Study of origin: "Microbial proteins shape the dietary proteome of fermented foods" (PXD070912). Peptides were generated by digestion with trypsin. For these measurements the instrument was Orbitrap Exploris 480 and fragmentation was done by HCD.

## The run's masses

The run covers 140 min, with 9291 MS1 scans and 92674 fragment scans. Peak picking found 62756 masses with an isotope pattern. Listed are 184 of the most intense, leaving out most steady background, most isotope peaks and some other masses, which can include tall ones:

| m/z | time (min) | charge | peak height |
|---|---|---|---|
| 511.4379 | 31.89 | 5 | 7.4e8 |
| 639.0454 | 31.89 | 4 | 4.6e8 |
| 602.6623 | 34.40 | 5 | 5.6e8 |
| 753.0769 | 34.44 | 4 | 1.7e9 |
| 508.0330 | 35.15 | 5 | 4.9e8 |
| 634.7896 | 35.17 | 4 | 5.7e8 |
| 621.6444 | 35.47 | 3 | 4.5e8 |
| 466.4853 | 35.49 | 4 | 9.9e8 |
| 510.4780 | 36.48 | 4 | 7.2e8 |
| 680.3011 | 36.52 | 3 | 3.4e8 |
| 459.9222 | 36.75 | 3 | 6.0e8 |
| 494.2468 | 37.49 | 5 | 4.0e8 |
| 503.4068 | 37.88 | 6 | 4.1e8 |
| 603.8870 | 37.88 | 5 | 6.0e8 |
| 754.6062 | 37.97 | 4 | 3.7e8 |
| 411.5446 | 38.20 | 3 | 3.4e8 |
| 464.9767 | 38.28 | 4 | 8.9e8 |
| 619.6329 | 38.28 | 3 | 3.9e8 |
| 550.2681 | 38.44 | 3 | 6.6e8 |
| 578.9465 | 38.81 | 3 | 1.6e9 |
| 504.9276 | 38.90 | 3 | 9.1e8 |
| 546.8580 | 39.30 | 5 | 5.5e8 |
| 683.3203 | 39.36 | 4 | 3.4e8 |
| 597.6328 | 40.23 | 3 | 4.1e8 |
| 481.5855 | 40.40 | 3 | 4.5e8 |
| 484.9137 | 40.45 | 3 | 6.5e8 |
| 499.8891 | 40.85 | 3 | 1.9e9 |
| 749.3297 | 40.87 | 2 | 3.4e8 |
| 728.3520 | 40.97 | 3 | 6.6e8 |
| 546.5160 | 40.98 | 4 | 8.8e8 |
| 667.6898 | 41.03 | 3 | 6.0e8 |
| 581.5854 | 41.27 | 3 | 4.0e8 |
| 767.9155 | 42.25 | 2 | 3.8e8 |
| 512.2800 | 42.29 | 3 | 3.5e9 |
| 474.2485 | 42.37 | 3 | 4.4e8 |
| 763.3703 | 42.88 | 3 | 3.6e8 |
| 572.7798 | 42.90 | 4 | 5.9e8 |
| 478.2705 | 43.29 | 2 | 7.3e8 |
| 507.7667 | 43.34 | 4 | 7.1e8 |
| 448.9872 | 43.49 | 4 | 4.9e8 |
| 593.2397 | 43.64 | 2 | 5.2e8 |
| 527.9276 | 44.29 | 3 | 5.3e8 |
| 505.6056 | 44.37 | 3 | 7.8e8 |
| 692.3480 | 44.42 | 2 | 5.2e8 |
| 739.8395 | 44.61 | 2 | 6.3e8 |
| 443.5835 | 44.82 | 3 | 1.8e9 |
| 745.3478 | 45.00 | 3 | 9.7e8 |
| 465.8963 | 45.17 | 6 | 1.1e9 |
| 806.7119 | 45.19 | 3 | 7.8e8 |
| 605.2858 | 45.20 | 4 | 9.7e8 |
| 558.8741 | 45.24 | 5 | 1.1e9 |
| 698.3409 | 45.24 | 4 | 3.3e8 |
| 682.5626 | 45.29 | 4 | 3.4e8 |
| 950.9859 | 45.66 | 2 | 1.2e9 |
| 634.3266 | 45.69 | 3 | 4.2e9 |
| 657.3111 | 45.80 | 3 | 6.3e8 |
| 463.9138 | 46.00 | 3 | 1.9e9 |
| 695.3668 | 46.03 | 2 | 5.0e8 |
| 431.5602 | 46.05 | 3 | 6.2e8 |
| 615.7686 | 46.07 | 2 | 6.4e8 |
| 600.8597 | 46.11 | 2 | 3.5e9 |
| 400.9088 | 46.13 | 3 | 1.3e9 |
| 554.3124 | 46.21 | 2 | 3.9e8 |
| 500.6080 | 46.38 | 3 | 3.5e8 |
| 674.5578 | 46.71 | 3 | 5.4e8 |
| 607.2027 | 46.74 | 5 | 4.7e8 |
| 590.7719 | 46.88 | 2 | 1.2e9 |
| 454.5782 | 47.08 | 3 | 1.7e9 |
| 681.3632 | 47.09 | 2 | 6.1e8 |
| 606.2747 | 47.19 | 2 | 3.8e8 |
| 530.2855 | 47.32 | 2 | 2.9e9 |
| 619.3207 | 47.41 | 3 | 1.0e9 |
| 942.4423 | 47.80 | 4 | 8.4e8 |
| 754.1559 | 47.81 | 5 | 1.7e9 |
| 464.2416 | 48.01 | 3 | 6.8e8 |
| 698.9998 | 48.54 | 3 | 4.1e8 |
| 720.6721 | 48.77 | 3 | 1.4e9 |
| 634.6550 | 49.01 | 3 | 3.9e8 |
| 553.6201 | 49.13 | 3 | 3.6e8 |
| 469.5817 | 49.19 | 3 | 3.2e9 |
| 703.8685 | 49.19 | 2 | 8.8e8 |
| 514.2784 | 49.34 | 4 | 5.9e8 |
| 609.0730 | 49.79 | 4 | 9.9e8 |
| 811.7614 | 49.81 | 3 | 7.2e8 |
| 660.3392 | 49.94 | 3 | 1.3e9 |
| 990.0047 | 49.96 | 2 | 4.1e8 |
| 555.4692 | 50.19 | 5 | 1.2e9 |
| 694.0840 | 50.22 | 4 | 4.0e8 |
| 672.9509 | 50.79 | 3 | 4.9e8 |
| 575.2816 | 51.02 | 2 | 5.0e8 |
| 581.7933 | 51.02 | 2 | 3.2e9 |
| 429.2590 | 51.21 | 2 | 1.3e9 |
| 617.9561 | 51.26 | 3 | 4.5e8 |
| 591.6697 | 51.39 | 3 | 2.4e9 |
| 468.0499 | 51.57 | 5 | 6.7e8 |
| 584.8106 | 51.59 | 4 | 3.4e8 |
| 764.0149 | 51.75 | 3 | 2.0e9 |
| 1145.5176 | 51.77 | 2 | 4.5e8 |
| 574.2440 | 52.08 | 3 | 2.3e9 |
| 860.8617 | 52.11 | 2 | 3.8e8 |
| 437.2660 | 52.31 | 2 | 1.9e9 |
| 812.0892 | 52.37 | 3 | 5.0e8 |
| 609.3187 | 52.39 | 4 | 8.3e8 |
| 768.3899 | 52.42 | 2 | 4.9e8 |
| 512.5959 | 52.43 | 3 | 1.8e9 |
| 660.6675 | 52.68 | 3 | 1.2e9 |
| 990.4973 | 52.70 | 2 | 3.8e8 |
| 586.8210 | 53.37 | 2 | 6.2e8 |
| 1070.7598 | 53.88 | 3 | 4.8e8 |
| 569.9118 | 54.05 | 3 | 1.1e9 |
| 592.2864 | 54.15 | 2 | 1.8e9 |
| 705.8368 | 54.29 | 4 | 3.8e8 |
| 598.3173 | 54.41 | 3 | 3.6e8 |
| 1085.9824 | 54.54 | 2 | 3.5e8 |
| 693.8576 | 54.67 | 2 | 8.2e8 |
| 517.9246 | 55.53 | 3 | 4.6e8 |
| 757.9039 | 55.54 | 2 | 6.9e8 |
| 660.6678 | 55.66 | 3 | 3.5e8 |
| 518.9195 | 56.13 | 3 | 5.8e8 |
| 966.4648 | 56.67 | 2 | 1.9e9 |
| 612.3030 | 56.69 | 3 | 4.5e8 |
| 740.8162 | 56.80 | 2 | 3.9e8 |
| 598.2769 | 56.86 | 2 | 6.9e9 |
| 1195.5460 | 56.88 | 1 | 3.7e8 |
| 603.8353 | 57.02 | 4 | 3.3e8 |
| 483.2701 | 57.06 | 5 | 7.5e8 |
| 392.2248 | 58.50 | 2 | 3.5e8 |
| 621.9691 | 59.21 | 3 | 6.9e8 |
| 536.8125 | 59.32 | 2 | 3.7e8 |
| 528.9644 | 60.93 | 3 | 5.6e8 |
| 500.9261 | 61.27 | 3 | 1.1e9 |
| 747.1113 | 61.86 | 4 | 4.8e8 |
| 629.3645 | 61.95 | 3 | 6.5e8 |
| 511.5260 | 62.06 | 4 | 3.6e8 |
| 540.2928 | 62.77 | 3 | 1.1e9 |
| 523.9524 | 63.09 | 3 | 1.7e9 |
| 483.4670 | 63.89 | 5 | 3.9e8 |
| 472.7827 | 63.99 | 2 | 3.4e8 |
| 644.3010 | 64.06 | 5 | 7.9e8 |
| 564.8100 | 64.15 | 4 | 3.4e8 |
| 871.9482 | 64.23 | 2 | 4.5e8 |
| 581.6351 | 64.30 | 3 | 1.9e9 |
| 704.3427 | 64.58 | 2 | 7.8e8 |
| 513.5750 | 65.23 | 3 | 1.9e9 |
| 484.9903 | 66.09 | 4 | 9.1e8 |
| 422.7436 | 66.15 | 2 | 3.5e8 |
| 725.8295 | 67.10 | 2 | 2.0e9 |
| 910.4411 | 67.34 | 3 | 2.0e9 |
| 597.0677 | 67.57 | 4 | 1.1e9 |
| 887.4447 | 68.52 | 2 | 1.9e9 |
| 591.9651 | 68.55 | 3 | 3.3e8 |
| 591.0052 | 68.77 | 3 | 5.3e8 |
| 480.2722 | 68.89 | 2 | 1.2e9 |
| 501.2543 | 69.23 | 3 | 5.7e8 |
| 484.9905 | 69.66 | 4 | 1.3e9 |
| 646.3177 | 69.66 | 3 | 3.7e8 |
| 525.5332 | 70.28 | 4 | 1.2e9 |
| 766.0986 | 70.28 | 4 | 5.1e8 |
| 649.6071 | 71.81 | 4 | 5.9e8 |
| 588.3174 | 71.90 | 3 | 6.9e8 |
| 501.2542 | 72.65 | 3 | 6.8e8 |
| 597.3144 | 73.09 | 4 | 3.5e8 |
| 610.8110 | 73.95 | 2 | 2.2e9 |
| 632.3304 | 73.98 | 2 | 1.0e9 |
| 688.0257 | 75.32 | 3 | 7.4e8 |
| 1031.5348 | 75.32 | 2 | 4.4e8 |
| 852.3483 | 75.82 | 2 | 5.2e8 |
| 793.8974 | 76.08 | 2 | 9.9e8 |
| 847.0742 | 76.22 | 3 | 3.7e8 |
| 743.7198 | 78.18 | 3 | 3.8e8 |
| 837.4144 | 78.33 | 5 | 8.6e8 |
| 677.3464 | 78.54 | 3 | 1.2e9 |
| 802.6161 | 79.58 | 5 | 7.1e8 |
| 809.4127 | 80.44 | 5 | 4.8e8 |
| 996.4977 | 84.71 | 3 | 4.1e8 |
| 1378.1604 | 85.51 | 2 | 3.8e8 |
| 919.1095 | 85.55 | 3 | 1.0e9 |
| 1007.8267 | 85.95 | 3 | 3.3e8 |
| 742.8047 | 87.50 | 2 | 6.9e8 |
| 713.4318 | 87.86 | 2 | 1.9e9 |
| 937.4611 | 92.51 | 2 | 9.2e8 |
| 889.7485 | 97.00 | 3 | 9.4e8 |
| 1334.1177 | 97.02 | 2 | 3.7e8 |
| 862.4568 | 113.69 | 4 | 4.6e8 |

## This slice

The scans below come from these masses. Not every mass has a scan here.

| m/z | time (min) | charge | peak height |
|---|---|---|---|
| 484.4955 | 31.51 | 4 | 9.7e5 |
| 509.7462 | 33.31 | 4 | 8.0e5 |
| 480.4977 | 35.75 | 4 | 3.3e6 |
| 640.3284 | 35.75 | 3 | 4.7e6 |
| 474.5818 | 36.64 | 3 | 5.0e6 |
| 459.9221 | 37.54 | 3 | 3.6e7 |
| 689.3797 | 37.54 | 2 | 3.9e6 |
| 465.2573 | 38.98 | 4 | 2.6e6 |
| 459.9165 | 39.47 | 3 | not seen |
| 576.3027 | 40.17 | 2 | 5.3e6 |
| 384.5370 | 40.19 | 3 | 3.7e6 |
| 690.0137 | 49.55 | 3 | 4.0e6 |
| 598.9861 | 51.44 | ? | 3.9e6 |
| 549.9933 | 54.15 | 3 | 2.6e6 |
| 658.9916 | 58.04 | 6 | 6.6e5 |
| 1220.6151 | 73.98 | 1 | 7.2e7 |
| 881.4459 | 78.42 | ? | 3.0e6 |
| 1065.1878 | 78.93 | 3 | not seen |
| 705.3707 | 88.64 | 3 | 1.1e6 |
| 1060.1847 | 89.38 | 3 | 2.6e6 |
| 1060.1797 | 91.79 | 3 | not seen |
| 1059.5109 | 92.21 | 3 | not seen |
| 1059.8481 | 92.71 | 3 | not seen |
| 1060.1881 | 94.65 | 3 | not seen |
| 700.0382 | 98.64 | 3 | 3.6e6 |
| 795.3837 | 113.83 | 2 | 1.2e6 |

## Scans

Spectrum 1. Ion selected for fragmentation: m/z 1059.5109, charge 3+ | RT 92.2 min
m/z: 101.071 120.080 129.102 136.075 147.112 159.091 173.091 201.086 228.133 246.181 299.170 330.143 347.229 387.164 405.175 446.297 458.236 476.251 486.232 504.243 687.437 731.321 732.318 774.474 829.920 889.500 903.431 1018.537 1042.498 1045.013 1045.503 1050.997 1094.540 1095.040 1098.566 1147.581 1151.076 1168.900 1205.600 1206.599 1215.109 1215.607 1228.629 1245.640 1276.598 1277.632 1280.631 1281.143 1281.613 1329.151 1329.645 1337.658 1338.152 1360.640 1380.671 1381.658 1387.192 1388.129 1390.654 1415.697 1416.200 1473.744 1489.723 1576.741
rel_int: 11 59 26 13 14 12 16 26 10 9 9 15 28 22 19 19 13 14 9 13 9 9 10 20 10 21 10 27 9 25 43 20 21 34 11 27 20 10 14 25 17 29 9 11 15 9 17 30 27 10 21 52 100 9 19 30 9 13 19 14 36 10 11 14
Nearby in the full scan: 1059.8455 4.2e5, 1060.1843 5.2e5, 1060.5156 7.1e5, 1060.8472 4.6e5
Peak assignments: y1 at 147.112, y2 at 246.181, y3 at 347.229, y4 at 446.297, y7 at 687.437, y8 at 774.474, y9 at 889.500, y10 at 1018.537, y11 at 1147.581, y13 at 1390.654, y15 at 1576.741, b2 at 201.086, b4 at 405.175, b5 at 504.243, b11 at 1245.640, y1-H2O at 129.102, y22-H2O++ at 1205.600, b3-H2O at 330.143, b4-H2O at 387.164, b5-H2O at 486.232, b7-H2O at 731.321, a2 at 173.091, a5 at 476.251, LQG internal at 299.170, Imm-Q at 101.071, Imm-F at 120.080
Putative IDs:
1. EAFGVNMQIVRNLQGENEEEDSGAIVTVK [0.90]

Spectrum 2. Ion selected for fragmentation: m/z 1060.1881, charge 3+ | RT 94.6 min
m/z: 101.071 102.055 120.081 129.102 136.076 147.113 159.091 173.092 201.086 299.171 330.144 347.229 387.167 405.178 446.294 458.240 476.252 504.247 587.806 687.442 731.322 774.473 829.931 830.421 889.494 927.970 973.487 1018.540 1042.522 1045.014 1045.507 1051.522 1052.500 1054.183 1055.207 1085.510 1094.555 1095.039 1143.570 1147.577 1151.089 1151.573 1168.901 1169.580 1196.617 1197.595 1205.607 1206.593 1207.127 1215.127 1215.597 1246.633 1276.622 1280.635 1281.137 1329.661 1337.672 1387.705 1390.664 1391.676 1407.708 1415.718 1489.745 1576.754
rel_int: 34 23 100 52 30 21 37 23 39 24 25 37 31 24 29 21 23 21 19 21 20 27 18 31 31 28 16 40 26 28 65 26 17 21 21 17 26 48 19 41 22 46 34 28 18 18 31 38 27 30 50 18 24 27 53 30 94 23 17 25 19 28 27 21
Peak assignments: y1 at 147.113, y3 at 347.229, y4 at 446.294, y7 at 687.442, y8 at 774.473, y9 at 889.494, y10 at 1018.540, y11 at 1147.577, y12 at 1276.622, y13 at 1390.664, y15 at 1576.754, y19++ at 1045.014, y20++ at 1094.555, y21++ at 1151.089, y22++ at 1215.127, y23++ at 1280.635, y24++ at 1337.672, y26++ at 1415.718, b2 at 201.086, b4 at 405.178, b5 at 504.247, b15++ at 829.931, y1-H2O at 129.102, y22-NH3++ at 1206.593, b3-H2O at 330.144, b4-H2O at 387.167, b7-H2O at 731.322, a1 at 102.055, a2 at 173.092, a5 at 476.252, precursor-NH3+++ at 1054.183, LQG internal at 299.171, Imm-Q at 101.071, Imm-F at 120.081, y19++ isotope at 1045.507, y23++ isotope at 1281.137, y13 isotope at 1391.676
Putative IDs:
1. EAFGVNMQIVRN(deam)LQGENEEEDSGAIVTVK isolated at M+1 [0.85]

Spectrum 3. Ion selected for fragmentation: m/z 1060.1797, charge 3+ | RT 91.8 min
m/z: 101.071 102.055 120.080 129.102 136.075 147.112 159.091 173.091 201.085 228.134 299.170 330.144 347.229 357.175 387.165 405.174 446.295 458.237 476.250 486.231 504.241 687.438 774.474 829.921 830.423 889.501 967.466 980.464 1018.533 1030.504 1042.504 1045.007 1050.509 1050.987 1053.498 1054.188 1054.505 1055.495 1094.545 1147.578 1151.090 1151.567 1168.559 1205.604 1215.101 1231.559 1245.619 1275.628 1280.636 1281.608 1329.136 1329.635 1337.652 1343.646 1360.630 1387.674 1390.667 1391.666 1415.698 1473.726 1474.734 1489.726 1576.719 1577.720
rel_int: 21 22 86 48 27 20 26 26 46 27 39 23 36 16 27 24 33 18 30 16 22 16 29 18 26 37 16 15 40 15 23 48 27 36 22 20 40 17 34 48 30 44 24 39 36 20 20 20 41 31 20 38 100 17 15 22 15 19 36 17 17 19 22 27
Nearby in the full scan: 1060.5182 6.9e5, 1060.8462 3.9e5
Peak assignments: y1 at 147.112, y3 at 347.229, y4 at 446.295, y7 at 687.438, y8 at 774.474, y9 at 889.501, y10 at 1018.533, y11 at 1147.578, y13 at 1390.667, y15 at 1576.719, y19++ at 1045.007, y20++ at 1094.545, y21++ at 1151.090, y22++ at 1215.101, y23++ at 1280.636, y24++ at 1337.652, y26++ at 1415.698, b2 at 201.085, b4 at 405.174, b5 at 504.241, b11 at 1245.619, b13 at 1473.726, b15++ at 829.921, y1-H2O at 129.102, y24-NH3++ at 1329.136, b3-H2O at 330.144, b4-H2O at 387.165, b5-H2O at 486.231, b12-NH3 at 1343.646, a1 at 102.055, a2 at 173.091, a5 at 476.250, precursor-NH3+++ at 1054.188, LQG internal at 299.170, N(deam)LQ internal at 357.175, Imm-Q at 101.071, Imm-F at 120.080, b15++ isotope at 830.423, y24-NH3++ isotope at 1329.635, y13 isotope at 1391.666, b13 isotope at 1474.734, y15 isotope at 1577.720
Putative IDs:
1. EAFGVNMQIVRN(deam)LQGENEEEDSGAIVTVK isolated at M+1 [0.65]
2. EAFGVN(deam)MQIVRN(deam)LQGENEEEDSGAIVTVK [0.20]

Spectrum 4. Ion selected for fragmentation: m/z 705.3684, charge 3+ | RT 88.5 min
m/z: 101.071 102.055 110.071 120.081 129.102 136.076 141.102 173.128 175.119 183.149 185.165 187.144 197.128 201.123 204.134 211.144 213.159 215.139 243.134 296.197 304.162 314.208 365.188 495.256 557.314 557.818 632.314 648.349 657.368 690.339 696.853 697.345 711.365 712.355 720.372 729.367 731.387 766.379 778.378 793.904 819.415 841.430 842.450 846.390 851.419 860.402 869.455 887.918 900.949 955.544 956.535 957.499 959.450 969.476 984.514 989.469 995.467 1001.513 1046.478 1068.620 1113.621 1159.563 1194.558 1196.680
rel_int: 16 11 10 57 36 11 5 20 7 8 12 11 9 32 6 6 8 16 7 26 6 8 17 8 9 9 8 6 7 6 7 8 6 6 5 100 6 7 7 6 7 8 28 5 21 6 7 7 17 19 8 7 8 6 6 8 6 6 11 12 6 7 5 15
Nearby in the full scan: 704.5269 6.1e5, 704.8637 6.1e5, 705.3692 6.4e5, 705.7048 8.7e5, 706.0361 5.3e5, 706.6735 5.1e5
Peak assignments: y4 at 495.256, y5 at 632.314, y6 at 729.367, y6++ at 365.188, y7 at 842.450, y8 at 955.544, y9 at 1068.620, y11 at 1196.680, y14++ at 793.904, y15++ at 851.419, y16++ at 900.949, y17++ at 957.499, b2 at 201.123, b3 at 314.208, b10 at 1046.478, b11 at 1159.563, y1-H2O at 129.102, y6-H2O at 711.365, y15-CH4SO++ at 819.415, b3-H2O at 296.197, a2 at 173.128, LP-CO internal at 183.149, IV-CO internal at 185.165, LP internal at 211.144, IV internal at 213.159, Imm-E at 102.055, Imm-H at 110.071, Imm-F at 120.081
Putative IDs:
1. LSIVDM(ox)NEGALLLPHFNSK [0.99]

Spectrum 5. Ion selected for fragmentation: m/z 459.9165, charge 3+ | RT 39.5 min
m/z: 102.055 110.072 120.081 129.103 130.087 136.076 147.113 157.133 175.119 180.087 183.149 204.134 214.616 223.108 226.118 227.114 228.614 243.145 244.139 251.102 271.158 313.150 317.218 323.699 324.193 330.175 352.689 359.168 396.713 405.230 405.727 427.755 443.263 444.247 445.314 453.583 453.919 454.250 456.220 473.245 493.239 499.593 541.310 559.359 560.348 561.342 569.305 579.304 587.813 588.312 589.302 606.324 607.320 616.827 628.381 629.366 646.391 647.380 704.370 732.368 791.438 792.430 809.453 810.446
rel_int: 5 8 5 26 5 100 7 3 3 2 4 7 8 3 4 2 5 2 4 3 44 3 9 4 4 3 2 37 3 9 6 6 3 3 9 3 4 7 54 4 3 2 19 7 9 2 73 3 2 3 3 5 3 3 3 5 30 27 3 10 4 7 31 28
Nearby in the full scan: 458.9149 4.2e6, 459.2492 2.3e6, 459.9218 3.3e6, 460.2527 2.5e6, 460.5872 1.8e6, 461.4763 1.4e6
Peak assignments: y1 at 147.113, y2 at 204.134, y3 at 317.218, y4 at 445.314, y5 at 559.359, y6 at 646.391, y6++ at 323.699, y7 at 809.453, y7++ at 405.230, b2 at 244.139, b3 at 359.168, b3++ at 180.087, b4 at 456.220, b4++ at 228.614, b5 at 569.305, b6 at 732.368, b10++ at 587.813, y1-H2O at 129.103, y1-NH3 at 130.087, y6-H2O at 628.381, y6-NH3 at 629.366, y7-H2O at 791.438, y7-NH3 at 792.430, y7-NH3++ at 396.713, b2-NH3 at 227.114, b10-NH3++ at 579.304, b11-H2O++ at 607.320, a5 at 541.310, a6 at 704.370, precursor-H2O+++ at 453.919, precursor-NH3+++ at 454.250, YS-CO internal at 223.108, NK internal at 243.145, YS internal at 251.102, SNK internal at 330.175, SNKL internal at 443.263, YSNK internal at 493.239, Imm-Y at 136.076, b10++ isotope at 588.312
Putative IDs:
1. SRDPIYSNKLGK [0.90]

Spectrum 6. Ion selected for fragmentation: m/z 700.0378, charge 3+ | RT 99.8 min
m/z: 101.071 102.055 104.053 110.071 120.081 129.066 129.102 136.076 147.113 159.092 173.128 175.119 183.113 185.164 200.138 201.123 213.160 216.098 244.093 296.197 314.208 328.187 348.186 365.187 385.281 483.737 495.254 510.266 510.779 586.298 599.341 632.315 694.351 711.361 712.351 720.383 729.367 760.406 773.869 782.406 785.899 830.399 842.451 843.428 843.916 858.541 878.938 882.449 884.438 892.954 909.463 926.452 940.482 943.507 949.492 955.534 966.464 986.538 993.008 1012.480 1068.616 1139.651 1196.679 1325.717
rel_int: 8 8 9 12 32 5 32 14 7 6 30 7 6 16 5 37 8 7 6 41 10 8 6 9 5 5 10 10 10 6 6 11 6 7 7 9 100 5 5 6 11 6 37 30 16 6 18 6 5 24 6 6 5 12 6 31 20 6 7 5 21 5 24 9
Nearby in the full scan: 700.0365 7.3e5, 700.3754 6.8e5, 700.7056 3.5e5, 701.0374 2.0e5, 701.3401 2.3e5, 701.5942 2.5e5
Compared with scan 4, the neutral mass is about 15.99 Da lighter. Recurring here: that scan's y4, y5, y6, y6++, y7, y8, y9 and y11. Moved by the same mass, divided by the ion's charge: that scan's y14++ to 785.899, y15++ to 843.428, y16++ to 892.954, y17++ to 949.492.
Peak assignments: y1 at 147.113, y3 at 348.186, y4 at 495.254, y5 at 632.315, y6 at 729.367, y6++ at 365.187, y7 at 842.451, y8 at 955.534, y9 at 1068.616, y10 at 1139.651, y11 at 1196.679, y12 at 1325.717, y13++ at 720.383, y14++ at 785.899, y15++ at 843.428, y16++ at 892.954, y17++ at 949.492, y18++ at 993.008, b2 at 201.123, b3 at 314.208, y1-H2O at 129.102, y6-H2O at 711.361, y16-NH3++ at 884.438, y17-H2O++ at 940.482, b2-H2O at 183.113, b3-H2O at 296.197, b10-H2O at 1012.480, a2 at 173.128, GA-CO internal at 101.071, GA internal at 129.066, IV-CO internal at 185.164, IV internal at 213.160, NE-CO internal at 216.098, NE internal at 244.093, IVD internal at 328.187, Imm-E at 102.055, Imm-M at 104.053, Imm-H at 110.071, Imm-F at 120.081
Putative IDs:
1. LSIVDMNEGALLLPHFNSK [0.99]

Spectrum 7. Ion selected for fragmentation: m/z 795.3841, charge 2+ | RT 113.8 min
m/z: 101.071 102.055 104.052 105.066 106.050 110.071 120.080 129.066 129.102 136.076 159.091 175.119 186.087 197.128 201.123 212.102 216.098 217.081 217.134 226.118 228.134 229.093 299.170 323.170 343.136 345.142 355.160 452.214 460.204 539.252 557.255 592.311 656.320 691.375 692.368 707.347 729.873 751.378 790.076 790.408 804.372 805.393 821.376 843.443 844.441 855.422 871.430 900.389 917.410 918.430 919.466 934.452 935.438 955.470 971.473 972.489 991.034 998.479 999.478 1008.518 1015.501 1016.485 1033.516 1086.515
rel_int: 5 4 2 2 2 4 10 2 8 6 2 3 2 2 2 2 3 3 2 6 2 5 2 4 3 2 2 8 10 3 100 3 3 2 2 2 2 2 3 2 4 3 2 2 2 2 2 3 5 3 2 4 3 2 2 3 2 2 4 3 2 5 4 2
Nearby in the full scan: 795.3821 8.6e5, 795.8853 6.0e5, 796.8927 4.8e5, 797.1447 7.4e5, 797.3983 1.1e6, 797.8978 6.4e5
Peak assignments: y1 at 106.050, y4 at 460.204, y5 at 557.255, y6 at 656.320, b2 at 229.093, b3 at 343.136, b9 at 1033.516, y2-H2O at 217.081, y3-H2O at 345.142, b8-NH3 at 917.410, b9-H2O at 1015.501, b9-NH3 at 1016.485, VP internal at 197.128, NP internal at 212.102, PQ internal at 226.118, PPQ internal at 323.170, PQE internal at 355.160, PPQE internal at 452.214, PFSFL internal at 592.311, Imm-Q at 101.071, Imm-E at 102.055, Imm-F at 120.080
Putative IDs:
1. NNNPFSFLVPPQES [0.90]

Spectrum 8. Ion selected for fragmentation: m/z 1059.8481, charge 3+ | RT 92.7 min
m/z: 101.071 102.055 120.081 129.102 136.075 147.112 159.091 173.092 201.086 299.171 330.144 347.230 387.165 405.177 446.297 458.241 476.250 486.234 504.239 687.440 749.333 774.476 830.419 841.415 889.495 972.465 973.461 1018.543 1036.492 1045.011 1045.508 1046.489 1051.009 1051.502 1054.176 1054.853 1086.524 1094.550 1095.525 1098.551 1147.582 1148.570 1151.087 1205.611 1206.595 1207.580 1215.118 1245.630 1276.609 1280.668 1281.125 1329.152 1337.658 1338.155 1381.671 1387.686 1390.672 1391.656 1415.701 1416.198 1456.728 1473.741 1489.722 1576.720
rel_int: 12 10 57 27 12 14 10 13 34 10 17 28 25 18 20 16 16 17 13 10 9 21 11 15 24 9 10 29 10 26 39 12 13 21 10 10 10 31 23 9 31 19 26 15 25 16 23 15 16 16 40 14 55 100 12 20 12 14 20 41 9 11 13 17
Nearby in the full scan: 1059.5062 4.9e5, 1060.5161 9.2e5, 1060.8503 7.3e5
Relative to scan 1, this peptide measures about 1.01 Da heavier. Recurring here: that scan's y4, y7, y8, y9, y10, y11, y13 and y15.
Peak assignments: y1 at 147.112, y3 at 347.230, y4 at 446.297, y7 at 687.440, y8 at 774.476, y9 at 889.495, y10 at 1018.543, y11 at 1147.582, y12 at 1276.609, y13 at 1390.672, y15 at 1576.720, y19++ at 1045.011, y20++ at 1094.550, y21++ at 1151.087, y22++ at 1215.118, y24++ at 1337.658, y26++ at 1415.701, b2 at 201.086, b4 at 405.177, b5 at 504.239, b7 at 749.333, b11 at 1245.630, b13 at 1473.741, y1-H2O at 129.102, y19-NH3++ at 1036.492, y22-NH3++ at 1206.595, y24-NH3++ at 1329.152, b3-H2O at 330.144, b4-H2O at 387.165, b5-H2O at 486.234, b9-H2O at 972.465, b9-NH3 at 973.461, b13-NH3 at 1456.728, a1 at 102.055, a2 at 173.092, a5 at 476.250, precursor-NH3+++ at 1054.176, LQG internal at 299.171, Imm-Q at 101.071, Imm-F at 120.081, y19++ isotope at 1045.508, y24++ isotope at 1338.155, y26++ isotope at 1416.198
Putative IDs:
1. EAFGVNMQIVRN(deam)LQGENEEEDSGAIVTVK [0.95]

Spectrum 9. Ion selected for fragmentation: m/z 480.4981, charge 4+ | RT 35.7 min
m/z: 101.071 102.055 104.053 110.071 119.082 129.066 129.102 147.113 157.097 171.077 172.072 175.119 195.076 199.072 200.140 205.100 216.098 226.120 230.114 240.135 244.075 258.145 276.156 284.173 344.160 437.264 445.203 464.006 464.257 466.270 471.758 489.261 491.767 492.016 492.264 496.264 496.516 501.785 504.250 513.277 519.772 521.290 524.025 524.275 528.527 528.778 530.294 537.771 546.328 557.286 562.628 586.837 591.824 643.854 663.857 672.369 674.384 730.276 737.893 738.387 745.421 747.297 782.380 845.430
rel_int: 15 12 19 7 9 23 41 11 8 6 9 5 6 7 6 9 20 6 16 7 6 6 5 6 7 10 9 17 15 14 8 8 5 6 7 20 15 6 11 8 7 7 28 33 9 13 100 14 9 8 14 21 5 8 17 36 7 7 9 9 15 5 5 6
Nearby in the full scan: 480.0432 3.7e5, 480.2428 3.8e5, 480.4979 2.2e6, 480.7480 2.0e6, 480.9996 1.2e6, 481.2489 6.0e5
Peak assignments: y1 at 147.113, y2 at 276.156, y5 at 546.328, y6 at 674.384, y7 at 745.421, y8++ at 437.264, y9++ at 501.785, y10++ at 530.294, y11++ at 586.837, y12++ at 643.854, y13++ at 672.369, y14++ at 737.893, y14+++ at 492.264, b2 at 216.098, b3 at 344.160, b4 at 445.203, b7 at 747.297, y1-H2O at 129.102, y2-H2O at 258.145, y10-H2O++ at 521.290, y13-NH3++ at 663.857, b2-NH3 at 199.072, b7-NH3 at 730.276, GN internal at 172.072, KA internal at 200.140, QT internal at 230.114, Imm-Q at 101.071, Imm-E at 102.055, Imm-M at 104.053
Putative IDs:
1. TNQTMGNIGEKAQAAKEK [0.99]

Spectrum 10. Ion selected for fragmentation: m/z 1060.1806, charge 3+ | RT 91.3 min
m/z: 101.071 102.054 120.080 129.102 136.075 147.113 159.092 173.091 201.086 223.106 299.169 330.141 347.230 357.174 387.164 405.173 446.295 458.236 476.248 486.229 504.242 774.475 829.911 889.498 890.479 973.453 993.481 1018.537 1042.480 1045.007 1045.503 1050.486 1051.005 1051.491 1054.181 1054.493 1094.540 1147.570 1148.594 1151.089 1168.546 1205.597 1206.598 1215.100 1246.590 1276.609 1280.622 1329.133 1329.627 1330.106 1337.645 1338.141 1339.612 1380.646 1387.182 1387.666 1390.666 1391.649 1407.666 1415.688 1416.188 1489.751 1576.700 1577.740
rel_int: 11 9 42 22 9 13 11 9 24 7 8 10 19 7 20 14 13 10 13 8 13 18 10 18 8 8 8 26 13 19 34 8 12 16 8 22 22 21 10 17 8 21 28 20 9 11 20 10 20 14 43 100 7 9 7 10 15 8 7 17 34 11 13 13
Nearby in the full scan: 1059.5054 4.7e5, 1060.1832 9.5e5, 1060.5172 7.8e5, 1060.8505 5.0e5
Compared with scan 8, the neutral mass is about 1.00 Da heavier. Recurring here: scan 8's y9, y10, y11, y12, y19++, y20++, y21++ and y22++. Moved by the same mass, divided by the ion's charge: that scan's y13 to 1391.649, y15 to 1577.740, y24++ to 1338.141, y26++ to 1416.188.
Peak assignments: y1 at 147.113, y3 at 347.230, y4 at 446.295, y8 at 774.475, y9 at 889.498, y10 at 1018.537, y11 at 1147.570, y12 at 1276.609, y13 at 1391.649, y15 at 1577.740, y19++ at 1045.007, y20++ at 1094.540, y21++ at 1151.089, y22++ at 1215.100, y23++ at 1280.622, y24++ at 1338.141, y25++ at 1387.666, y26++ at 1416.188, y27++ at 1489.751, y27+++ at 993.481, b2 at 201.086, b4 at 405.173, b5 at 504.242, b15++ at 829.911, y1-H2O at 129.102, y22-NH3++ at 1206.598, y24-H2O++ at 1329.133, y24-NH3++ at 1329.627, b3-H2O at 330.141, b4-H2O at 387.164, b5-H2O at 486.229, b9-H2O at 973.453, b26-H2O++ at 1407.666, a1 at 102.054, a2 at 173.091, a5 at 476.248, precursor-H2O+++ at 1054.181, precursor-NH3+++ at 1054.493, LQG internal at 299.169, Imm-Q at 101.071, Imm-F at 120.080, y19++ isotope at 1045.503
Putative IDs:
1. EAFGVN(deam)MQIVRNLQGEN(deam)EEEDSGAIVTVK [0.65]
2. EAFGVN(deam)MQIVRN(deam)LQGENEEEDSGAIVTVK [0.15]
3. EAFGVNMQIVRNLQGEN(deam)EEEDSGAIVTVK isolated at M+1 [0.15]
4. EAFGVN(deam)MQIVRNLQ(deam)GENEEEDSGAIVTVK [0.05]

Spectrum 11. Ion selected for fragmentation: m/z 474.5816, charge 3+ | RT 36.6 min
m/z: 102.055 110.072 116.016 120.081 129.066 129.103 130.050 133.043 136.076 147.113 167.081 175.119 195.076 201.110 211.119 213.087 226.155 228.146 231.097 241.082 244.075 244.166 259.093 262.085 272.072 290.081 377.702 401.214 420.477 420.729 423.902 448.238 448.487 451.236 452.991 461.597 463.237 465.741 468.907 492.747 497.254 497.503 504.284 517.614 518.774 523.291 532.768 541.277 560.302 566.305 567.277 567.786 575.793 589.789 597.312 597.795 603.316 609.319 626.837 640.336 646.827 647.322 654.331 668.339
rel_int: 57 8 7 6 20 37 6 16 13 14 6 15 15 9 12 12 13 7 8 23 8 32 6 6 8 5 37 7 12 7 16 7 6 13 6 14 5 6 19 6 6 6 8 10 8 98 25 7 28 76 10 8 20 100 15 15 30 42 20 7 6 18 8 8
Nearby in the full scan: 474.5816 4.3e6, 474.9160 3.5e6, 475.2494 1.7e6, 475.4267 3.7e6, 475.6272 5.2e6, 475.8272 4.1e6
Peak assignments: y1 at 147.113, y2 at 244.166, y5 at 668.339, y10++ at 597.795, b2 at 228.146, b7++ at 377.702, b8++ at 451.236, b9++ at 532.768, b10++ at 589.789, y1-H2O at 129.103, y2-H2O at 226.155, b2-NH3 at 211.119, precursor-NH3+++ at 468.907, Imm-F at 120.081, Imm-Y at 136.076
Putative IDs:
1. ARPSRADFYNPK [0.99]

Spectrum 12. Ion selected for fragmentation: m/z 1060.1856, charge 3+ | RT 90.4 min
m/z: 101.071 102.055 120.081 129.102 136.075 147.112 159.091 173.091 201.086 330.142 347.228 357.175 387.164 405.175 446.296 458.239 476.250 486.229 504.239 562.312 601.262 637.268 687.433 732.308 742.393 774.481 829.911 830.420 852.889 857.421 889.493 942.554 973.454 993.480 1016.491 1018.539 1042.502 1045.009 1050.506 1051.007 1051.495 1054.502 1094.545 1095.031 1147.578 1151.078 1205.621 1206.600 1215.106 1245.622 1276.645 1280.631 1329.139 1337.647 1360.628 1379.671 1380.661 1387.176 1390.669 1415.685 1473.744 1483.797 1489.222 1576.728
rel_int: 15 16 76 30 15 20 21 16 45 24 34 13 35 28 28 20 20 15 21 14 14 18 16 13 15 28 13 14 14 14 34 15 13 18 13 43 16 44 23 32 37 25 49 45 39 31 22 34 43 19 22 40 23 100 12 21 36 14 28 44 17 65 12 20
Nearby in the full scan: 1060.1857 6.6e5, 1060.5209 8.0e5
Peak assignments: y1 at 147.112, y3 at 347.228, y4 at 446.296, y7 at 687.433, y8 at 774.481, y9 at 889.493, y10 at 1018.539, y11 at 1147.578, y13 at 1390.669, y15 at 1576.728, y19++ at 1045.009, y20++ at 1094.545, y21++ at 1151.078, y22++ at 1215.106, y23++ at 1280.631, y24++ at 1337.647, y25++ at 1387.176, y26++ at 1415.685, y27++ at 1489.222, b2 at 201.086, b4 at 405.175, b5 at 504.239, b11 at 1245.622, b15++ at 829.911, y1-H2O at 129.102, y22-NH3++ at 1206.600, y24-NH3++ at 1329.139, b3-H2O at 330.142, b4-H2O at 387.164, b5-H2O at 486.229, b6-NH3 at 601.262, b7-NH3 at 732.308, b9-NH3 at 973.454, a1 at 102.055, a2 at 173.091, a5 at 476.250, NLQ(deam) internal at 357.175, Imm-Q at 101.071, Imm-F at 120.081
Putative IDs:
1. EAFGVNMQIVRNLQ(deam)GENEEEDSGAIVTVK isolated at M+1 [0.90]

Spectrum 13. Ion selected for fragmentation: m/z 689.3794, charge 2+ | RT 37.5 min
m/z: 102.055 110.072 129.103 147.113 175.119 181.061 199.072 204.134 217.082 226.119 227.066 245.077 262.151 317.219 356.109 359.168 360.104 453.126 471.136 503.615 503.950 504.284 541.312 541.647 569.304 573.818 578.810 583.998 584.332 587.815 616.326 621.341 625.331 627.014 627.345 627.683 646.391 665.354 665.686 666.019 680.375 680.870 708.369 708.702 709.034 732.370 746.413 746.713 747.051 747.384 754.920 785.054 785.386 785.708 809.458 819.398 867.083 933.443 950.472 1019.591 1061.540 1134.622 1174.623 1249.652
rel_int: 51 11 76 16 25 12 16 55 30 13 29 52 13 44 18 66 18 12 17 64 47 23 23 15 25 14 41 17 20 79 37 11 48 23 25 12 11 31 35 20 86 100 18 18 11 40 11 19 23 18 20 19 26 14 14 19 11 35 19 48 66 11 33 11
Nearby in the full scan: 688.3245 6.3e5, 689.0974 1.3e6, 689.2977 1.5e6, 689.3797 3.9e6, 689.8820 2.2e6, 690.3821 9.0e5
The same neutral mass as scan 5, in a different charge state, but 2 min earlier. Recurring here: that scan's b5, b6, b10++, y1, y2, y3, y6 and y7.
Peak assignments: y1 at 147.113, y2 at 204.134, y3 at 317.219, y6 at 646.391, y7 at 809.458, y9 at 1019.591, y10 at 1134.622, b3 at 359.168, b5 at 569.304, b6 at 732.370, b7 at 819.398, b8 at 933.443, b9 at 1061.540, b10 at 1174.623, b10++ at 587.815, b11++ at 616.326, y1-H2O at 129.103, b10-H2O++ at 578.810, a5 at 541.312, precursor-H2O++ at 680.375, precursor-NH3++ at 680.870
Putative IDs:
1. SRDPIYSNKLGK [0.99]

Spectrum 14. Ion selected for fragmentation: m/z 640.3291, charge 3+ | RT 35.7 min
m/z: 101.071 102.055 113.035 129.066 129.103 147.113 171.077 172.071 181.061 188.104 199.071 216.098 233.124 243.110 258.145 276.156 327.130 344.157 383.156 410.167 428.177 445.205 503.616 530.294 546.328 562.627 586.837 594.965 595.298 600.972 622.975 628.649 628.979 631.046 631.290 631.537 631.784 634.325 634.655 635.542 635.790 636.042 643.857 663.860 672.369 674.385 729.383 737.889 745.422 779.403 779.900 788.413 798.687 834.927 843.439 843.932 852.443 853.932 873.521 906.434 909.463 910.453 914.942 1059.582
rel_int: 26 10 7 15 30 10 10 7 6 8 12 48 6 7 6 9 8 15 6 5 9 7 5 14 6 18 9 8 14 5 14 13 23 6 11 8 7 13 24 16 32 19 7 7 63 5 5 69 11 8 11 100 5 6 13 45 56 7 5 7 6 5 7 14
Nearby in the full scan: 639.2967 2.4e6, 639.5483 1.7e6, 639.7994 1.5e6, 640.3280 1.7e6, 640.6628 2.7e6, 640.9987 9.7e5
Same neutral mass as scan 9, at another charge and at about the same time. Recurring here: scan 9's y5, y6, y7, y10++, y11++, y12++, y13++ and y14++.
Peak assignments: y1 at 147.113, y2 at 276.156, y5 at 546.328, y6 at 674.385, y7 at 745.422, y8 at 873.521, y10 at 1059.582, y10++ at 530.294, y11++ at 586.837, y12++ at 643.857, y13++ at 672.369, y14++ at 737.889, y15++ at 788.413, y16++ at 852.443, y17++ at 909.463, b2 at 216.098, b3 at 344.157, b4 at 445.205, y1-H2O at 129.103, y2-H2O at 258.145, y13-NH3++ at 663.860, y14-NH3++ at 729.383, y15-H2O++ at 779.403, y15-NH3++ at 779.900, y16-H2O++ at 843.439, y16-NH3++ at 843.932, b2-NH3 at 199.071, b3-NH3 at 327.130, b4-NH3 at 428.177, a2 at 188.104, precursor-H2O+++ at 634.325, precursor-NH3+++ at 634.655, GN internal at 172.071, NQ internal at 243.110, Imm-Q at 101.071, Imm-E at 102.055
Putative IDs:
1. TNQTMGNIGEKAQAAKEK [0.99]

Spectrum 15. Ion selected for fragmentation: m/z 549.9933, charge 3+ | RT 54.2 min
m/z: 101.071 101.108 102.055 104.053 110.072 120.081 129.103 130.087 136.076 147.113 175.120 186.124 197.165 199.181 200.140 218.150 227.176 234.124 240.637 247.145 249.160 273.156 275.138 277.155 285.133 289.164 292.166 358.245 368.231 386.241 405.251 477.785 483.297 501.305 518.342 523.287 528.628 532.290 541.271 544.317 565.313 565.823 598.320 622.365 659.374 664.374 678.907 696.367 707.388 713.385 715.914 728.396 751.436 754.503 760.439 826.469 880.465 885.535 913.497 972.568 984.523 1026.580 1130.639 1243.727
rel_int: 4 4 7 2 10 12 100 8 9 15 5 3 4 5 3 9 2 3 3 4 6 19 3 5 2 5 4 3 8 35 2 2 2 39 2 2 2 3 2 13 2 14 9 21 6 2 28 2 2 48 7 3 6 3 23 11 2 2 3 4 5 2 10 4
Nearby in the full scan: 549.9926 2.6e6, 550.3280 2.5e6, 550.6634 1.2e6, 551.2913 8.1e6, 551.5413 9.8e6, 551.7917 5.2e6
Peak assignments: y1 at 147.113, y2 at 218.150, y7 at 754.503, y8 at 885.535, y9 at 972.568, y11 at 1130.639, y11++ at 565.823, y12 at 1243.727, y12++ at 622.365, y13++ at 678.907, y14++ at 760.439, b2 at 292.166, b3 at 405.251, b12++ at 659.374, b13++ at 715.914, b14++ at 751.436, y1-H2O at 129.103, y1-NH3 at 130.087, y2-H2O at 200.140, y9-H2O++ at 477.785, b2-NH3 at 275.138, b4-NH3 at 501.305, a1 at 101.108, precursor-NH3+++ at 544.317, LL-CO internal at 199.181, LL internal at 227.176, YL-CO internal at 249.160, YL internal at 277.155, Imm-M at 104.053, Imm-Y at 136.076
Putative IDs:
1. KYLLGTSMARPVIAK [0.99]

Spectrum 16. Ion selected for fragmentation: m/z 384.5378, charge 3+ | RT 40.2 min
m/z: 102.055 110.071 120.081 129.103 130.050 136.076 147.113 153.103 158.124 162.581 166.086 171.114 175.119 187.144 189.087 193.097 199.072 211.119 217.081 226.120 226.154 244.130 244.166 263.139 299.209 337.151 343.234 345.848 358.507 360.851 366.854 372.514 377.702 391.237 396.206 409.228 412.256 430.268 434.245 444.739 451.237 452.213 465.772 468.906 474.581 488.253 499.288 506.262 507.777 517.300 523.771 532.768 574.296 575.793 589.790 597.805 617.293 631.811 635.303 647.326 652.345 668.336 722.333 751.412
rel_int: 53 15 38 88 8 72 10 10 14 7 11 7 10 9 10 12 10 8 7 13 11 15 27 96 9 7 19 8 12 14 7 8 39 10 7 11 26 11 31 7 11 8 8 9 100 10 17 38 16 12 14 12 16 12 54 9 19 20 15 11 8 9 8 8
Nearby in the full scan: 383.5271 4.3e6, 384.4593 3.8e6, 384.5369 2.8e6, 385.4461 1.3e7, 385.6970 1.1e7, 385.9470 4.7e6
Peak assignments: y1 at 166.086, y2 at 263.139, y3 at 391.237, y4 at 506.262, y5 at 635.303, y6 at 722.333, b3 at 343.234, b4 at 430.268, b5 at 517.300, y4-H2O at 488.253, y5-H2O at 617.293, b4-H2O at 412.256, b5-H2O at 499.288, Imm-E at 102.055, Imm-F at 120.081
Putative IDs:
1. KTISSEDKPF [0.99]

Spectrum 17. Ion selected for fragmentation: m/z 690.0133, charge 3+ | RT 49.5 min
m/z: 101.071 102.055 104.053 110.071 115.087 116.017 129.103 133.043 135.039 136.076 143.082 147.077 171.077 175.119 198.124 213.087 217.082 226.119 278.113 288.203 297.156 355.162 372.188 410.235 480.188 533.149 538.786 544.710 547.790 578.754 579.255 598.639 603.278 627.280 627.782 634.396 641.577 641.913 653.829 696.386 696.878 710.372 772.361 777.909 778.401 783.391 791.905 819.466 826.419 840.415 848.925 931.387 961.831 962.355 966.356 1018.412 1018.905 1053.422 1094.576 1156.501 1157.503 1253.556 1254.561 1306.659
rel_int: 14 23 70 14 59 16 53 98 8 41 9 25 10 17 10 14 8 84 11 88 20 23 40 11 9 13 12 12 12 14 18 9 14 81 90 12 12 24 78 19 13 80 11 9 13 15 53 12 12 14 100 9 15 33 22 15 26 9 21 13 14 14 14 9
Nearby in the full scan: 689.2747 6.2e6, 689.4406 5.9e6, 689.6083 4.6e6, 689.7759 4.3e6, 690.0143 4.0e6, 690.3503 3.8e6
Peak assignments: y2 at 147.077, y4 at 372.188, b7 at 819.466, b7++ at 410.235, b10 at 1094.576, b10++ at 547.790, b12 at 1306.659, b12++ at 653.829, b13++ at 710.372, b14++ at 791.905, b15++ at 848.925, y4-NH3 at 355.162, b10-H2O++ at 538.786, b14-NH3++ at 783.391, b15-NH3++ at 840.415, PQA internal at 297.156, PDIYN internal at 603.278, Imm-Q at 101.071, Imm-H at 110.071, Imm-Y at 136.076
Putative IDs:
1. LRHNIGQTSSPDIYNPQAG [0.90]

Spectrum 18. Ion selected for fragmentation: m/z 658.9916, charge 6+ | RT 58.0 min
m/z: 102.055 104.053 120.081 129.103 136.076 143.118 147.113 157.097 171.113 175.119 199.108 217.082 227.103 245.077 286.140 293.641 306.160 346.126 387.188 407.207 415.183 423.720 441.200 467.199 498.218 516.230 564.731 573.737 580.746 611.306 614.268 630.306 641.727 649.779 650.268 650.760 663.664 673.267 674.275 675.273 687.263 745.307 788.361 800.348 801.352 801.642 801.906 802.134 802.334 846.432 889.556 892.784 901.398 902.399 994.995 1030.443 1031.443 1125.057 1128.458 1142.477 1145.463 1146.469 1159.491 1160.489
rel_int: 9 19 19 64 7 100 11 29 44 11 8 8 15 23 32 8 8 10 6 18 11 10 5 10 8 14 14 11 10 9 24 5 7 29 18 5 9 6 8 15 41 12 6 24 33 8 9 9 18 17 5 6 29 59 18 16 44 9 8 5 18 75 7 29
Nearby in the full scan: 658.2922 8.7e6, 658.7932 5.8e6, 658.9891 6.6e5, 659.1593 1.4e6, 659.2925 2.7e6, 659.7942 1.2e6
Peak assignments: y1 at 147.113, y8 at 846.432, y8++ at 423.720, y18++ at 994.995, y18+++ at 663.664, y20++ at 1125.057, y24+++ at 892.784, b4 at 467.199, b5 at 614.268, b6 at 745.307, y1-H2O at 129.103, Imm-E at 102.055, Imm-M at 104.053, Imm-F at 120.081, Imm-Y at 136.076
Putative IDs:
1. SHNQFMPELSTPTKTPYPSTNIHDQHLPQQSSATK isolated at M+1 [0.60]

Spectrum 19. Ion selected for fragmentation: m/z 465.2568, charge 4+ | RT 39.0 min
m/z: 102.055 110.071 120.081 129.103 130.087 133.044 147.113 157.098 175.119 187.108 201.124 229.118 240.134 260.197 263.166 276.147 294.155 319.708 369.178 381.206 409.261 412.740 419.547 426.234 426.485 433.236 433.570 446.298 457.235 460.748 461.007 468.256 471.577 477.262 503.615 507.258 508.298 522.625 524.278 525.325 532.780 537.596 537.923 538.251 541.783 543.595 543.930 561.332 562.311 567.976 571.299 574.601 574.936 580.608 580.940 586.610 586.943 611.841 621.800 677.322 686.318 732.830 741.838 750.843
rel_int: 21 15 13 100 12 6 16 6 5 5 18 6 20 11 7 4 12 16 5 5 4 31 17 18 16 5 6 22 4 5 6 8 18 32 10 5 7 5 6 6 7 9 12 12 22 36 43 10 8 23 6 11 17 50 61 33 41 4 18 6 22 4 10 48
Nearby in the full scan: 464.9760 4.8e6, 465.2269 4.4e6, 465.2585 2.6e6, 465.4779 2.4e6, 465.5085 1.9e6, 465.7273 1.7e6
Peak assignments: y1 at 147.113, y2 at 260.197, y4 at 446.298, y5 at 561.332, y7++ at 409.261, y10++ at 611.841, y14+++ at 567.976, y14++++ at 426.234, b2 at 157.098, b3 at 294.155, b11+++ at 433.236, b12+++ at 471.577, b15+++ at 571.299, y1-NH3 at 130.087, b3-H2O at 276.147, a2 at 129.103, precursor-NH3++++ at 461.007, Imm-E at 102.055, Imm-H at 110.071, Imm-F at 120.081, y14++++ isotope at 426.485, b11+++ isotope at 433.570
Putative IDs:
1. GVHVDKFEEKKDSVLK [0.99]

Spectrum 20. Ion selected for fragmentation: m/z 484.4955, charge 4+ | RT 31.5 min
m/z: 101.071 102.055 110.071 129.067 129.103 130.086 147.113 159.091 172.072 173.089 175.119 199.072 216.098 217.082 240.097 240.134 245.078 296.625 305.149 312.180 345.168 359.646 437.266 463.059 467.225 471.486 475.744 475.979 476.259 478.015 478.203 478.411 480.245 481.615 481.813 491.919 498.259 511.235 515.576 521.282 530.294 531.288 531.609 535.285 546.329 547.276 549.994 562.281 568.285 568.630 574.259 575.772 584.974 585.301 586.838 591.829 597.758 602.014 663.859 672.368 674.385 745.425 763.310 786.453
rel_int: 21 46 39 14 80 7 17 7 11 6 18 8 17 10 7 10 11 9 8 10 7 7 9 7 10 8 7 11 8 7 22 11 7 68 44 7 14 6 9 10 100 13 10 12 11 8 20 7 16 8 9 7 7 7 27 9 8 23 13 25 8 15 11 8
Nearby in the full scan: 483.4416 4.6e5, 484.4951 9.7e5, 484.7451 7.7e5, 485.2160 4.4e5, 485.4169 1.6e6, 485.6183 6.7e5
Against scan 14, this peptide measures about 15.99 Da heavier. Shared peaks include scan 14's b2, y1, y5, y6, y7, y10++, y11++ and y13++.
Peak assignments: y1 at 147.113, y5 at 546.329, y6 at 674.385, y7 at 745.425, y8++ at 437.266, y10++ at 530.294, y11++ at 586.838, y13++ at 672.368, b2 at 216.098, b7 at 763.310, y1-H2O at 129.103, y1-NH3 at 130.086, y10-H2O++ at 521.282, y13-NH3++ at 663.859, b2-NH3 at 199.072, precursor-NH3++++ at 480.245, Imm-Q at 101.071, Imm-E at 102.055
Putative IDs:
1. TNQTM(ox)GNIGEKAQAAKEK [0.99]

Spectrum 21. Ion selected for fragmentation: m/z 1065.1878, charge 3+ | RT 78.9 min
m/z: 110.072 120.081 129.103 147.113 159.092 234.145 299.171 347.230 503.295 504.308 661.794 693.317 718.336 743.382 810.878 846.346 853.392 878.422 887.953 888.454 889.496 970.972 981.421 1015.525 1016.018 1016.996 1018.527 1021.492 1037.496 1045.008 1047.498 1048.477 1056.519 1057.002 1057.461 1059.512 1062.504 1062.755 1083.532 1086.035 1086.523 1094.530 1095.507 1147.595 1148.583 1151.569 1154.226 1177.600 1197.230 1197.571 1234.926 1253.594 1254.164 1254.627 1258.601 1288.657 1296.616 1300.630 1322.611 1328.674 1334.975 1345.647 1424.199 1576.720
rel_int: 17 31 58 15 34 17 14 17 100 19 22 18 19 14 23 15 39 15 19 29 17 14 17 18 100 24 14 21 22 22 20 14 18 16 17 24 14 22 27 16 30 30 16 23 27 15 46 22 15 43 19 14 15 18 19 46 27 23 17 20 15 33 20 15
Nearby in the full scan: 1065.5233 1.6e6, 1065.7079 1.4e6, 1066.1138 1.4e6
Peak assignments: y1 at 147.113, y3 at 347.230, y9 at 889.496, y10 at 1018.527, y11 at 1147.595, y15 at 1576.720, y19++ at 1045.008, y20++ at 1094.530, y24++ at 1345.647, y1-H2O at 129.103, y12-H2O at 1258.601, y20-NH3++ at 1086.035, precursor-NH3+++ at 1059.512, Imm-F at 120.081
Putative IDs:
1. EAFGVNM(ox)QIVRN(deam)LQGENEEEDSGAIVTVK [0.45]
2. EAFGVNM(ox)QIVRNLQ(deam)GENEEEDSGAIVTVK [0.20]
3. EAFGVNM(ox)QIVRNLQGEN(deam)EEEDSGAIVTVK [0.15]

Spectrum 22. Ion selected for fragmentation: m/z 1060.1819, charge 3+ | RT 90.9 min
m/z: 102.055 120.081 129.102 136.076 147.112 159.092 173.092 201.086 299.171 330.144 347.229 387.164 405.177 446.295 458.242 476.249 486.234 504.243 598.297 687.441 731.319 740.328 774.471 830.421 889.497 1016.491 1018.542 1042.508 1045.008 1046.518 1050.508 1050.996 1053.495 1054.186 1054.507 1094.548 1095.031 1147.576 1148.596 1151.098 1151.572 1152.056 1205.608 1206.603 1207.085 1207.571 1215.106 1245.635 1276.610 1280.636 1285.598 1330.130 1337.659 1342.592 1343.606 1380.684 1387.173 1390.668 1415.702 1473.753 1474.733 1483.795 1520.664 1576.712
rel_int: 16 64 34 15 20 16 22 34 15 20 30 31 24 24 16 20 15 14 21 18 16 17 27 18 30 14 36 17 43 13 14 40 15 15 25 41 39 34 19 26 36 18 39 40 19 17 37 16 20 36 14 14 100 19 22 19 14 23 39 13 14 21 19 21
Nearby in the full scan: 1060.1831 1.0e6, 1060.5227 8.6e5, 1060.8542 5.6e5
Peak assignments: y1 at 147.112, y3 at 347.229, y4 at 446.295, y7 at 687.441, y8 at 774.471, y9 at 889.497, y10 at 1018.542, y11 at 1147.576, y12 at 1276.610, y13 at 1390.668, y15 at 1576.712, y19++ at 1045.008, y20++ at 1094.548, y21++ at 1151.098, y22++ at 1215.106, y23++ at 1280.636, y24++ at 1337.659, y25++ at 1387.173, y26++ at 1415.702, b2 at 201.086, b4 at 405.177, b5 at 504.243, b11 at 1245.635, b13 at 1473.753, y1-H2O at 129.102, y22-NH3++ at 1206.603, b3-H2O at 330.144, b4-H2O at 387.164, b5-H2O at 486.234, b7-H2O at 731.319, a1 at 102.055, a2 at 173.092, a5 at 476.249, precursor-NH3+++ at 1054.186, LQG internal at 299.171, Imm-F at 120.081
Putative IDs:
1. EAFGVNMQIVRN(deam)LQGENEEEDSGAIVTVK isolated at M+1 [0.85]

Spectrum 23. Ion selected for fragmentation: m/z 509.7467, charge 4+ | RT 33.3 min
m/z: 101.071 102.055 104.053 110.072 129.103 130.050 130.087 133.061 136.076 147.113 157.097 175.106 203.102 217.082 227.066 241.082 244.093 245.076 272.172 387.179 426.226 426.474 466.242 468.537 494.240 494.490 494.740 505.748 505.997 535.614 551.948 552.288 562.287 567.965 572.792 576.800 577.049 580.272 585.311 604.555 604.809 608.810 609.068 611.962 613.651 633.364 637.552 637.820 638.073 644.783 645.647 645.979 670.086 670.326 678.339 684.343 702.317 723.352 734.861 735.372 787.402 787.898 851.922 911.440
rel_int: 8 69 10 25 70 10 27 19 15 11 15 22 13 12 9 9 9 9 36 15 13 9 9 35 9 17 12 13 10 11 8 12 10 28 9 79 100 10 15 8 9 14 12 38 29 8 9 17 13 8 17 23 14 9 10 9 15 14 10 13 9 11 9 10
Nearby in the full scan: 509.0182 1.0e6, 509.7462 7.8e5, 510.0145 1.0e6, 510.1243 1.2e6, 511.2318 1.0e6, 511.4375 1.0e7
Peak assignments: y1 at 147.113, y6 at 633.364, y8 at 911.440, y13++ at 723.352, y14++ at 787.402, y15++ at 851.922, y16+++ at 611.962, y17+++ at 645.647, b2 at 203.102, b12++ at 702.317, b12+++ at 468.537, y1-H2O at 129.103, y1-NH3 at 130.087, a2 at 175.106, GGE internal at 244.093, Imm-E at 102.055, Imm-M at 104.053, Imm-Y at 136.076, y17+++ isotope at 645.979, y14++ isotope at 787.898
Putative IDs:
1. TTMEKGGEYKDYSAEKAK [0.90]

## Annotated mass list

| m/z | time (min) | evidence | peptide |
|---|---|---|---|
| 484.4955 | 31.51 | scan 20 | TNQTM(ox)GNIGEKAQAAKEK |
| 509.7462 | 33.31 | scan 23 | TTMEKGGEYKDYSAEKAK |
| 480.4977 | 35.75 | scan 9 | TNQTMGNIGEKAQAAKEK |
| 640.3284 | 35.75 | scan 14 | TNQTMGNIGEKAQAAKEK |
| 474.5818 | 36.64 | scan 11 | ARPSRADFYNPK |
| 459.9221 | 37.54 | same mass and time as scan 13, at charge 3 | SRDPIYSNKLGK |
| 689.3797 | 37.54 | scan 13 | SRDPIYSNKLGK |
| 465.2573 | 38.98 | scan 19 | GVHVDKFEEKKDSVLK |
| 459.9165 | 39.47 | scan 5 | SRDPIYSNKLGK |
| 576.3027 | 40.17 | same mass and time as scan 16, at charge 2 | KTISSEDKPF |
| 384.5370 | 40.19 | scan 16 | KTISSEDKPF |
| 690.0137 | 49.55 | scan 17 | LRHNIGQTSSPDIYNPQAG |
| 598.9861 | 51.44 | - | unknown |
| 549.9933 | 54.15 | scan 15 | KYLLGTSMARPVIAK |
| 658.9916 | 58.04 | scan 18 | SHNQFMPELSTPTKTPYPSTNIHDQHLPQQSSATK isolated at M+1 (uncertain) |
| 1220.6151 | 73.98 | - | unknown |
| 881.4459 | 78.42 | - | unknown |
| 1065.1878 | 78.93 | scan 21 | EAFGVNM(ox)QIVRN(deam)LQGENEEEDSGAIVTVK (only a guess) |
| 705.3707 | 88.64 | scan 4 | LSIVDM(ox)NEGALLLPHFNSK |
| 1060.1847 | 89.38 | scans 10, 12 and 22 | EAFGVNMQIVRNLQ(deam)GENEEEDSGAIVTVK isolated at M+1 |
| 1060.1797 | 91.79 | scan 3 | EAFGVNMQIVRN(deam)LQGENEEEDSGAIVTVK isolated at M+1 (uncertain) |
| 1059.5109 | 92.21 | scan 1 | EAFGVNMQIVRNLQGENEEEDSGAIVTVK |
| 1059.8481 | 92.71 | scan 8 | EAFGVNMQIVRN(deam)LQGENEEEDSGAIVTVK |
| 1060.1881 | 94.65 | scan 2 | EAFGVNMQIVRN(deam)LQGENEEEDSGAIVTVK isolated at M+1 |
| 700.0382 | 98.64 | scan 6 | LSIVDMNEGALLLPHFNSK |
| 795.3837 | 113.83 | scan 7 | NNNPFSFLVPPQES |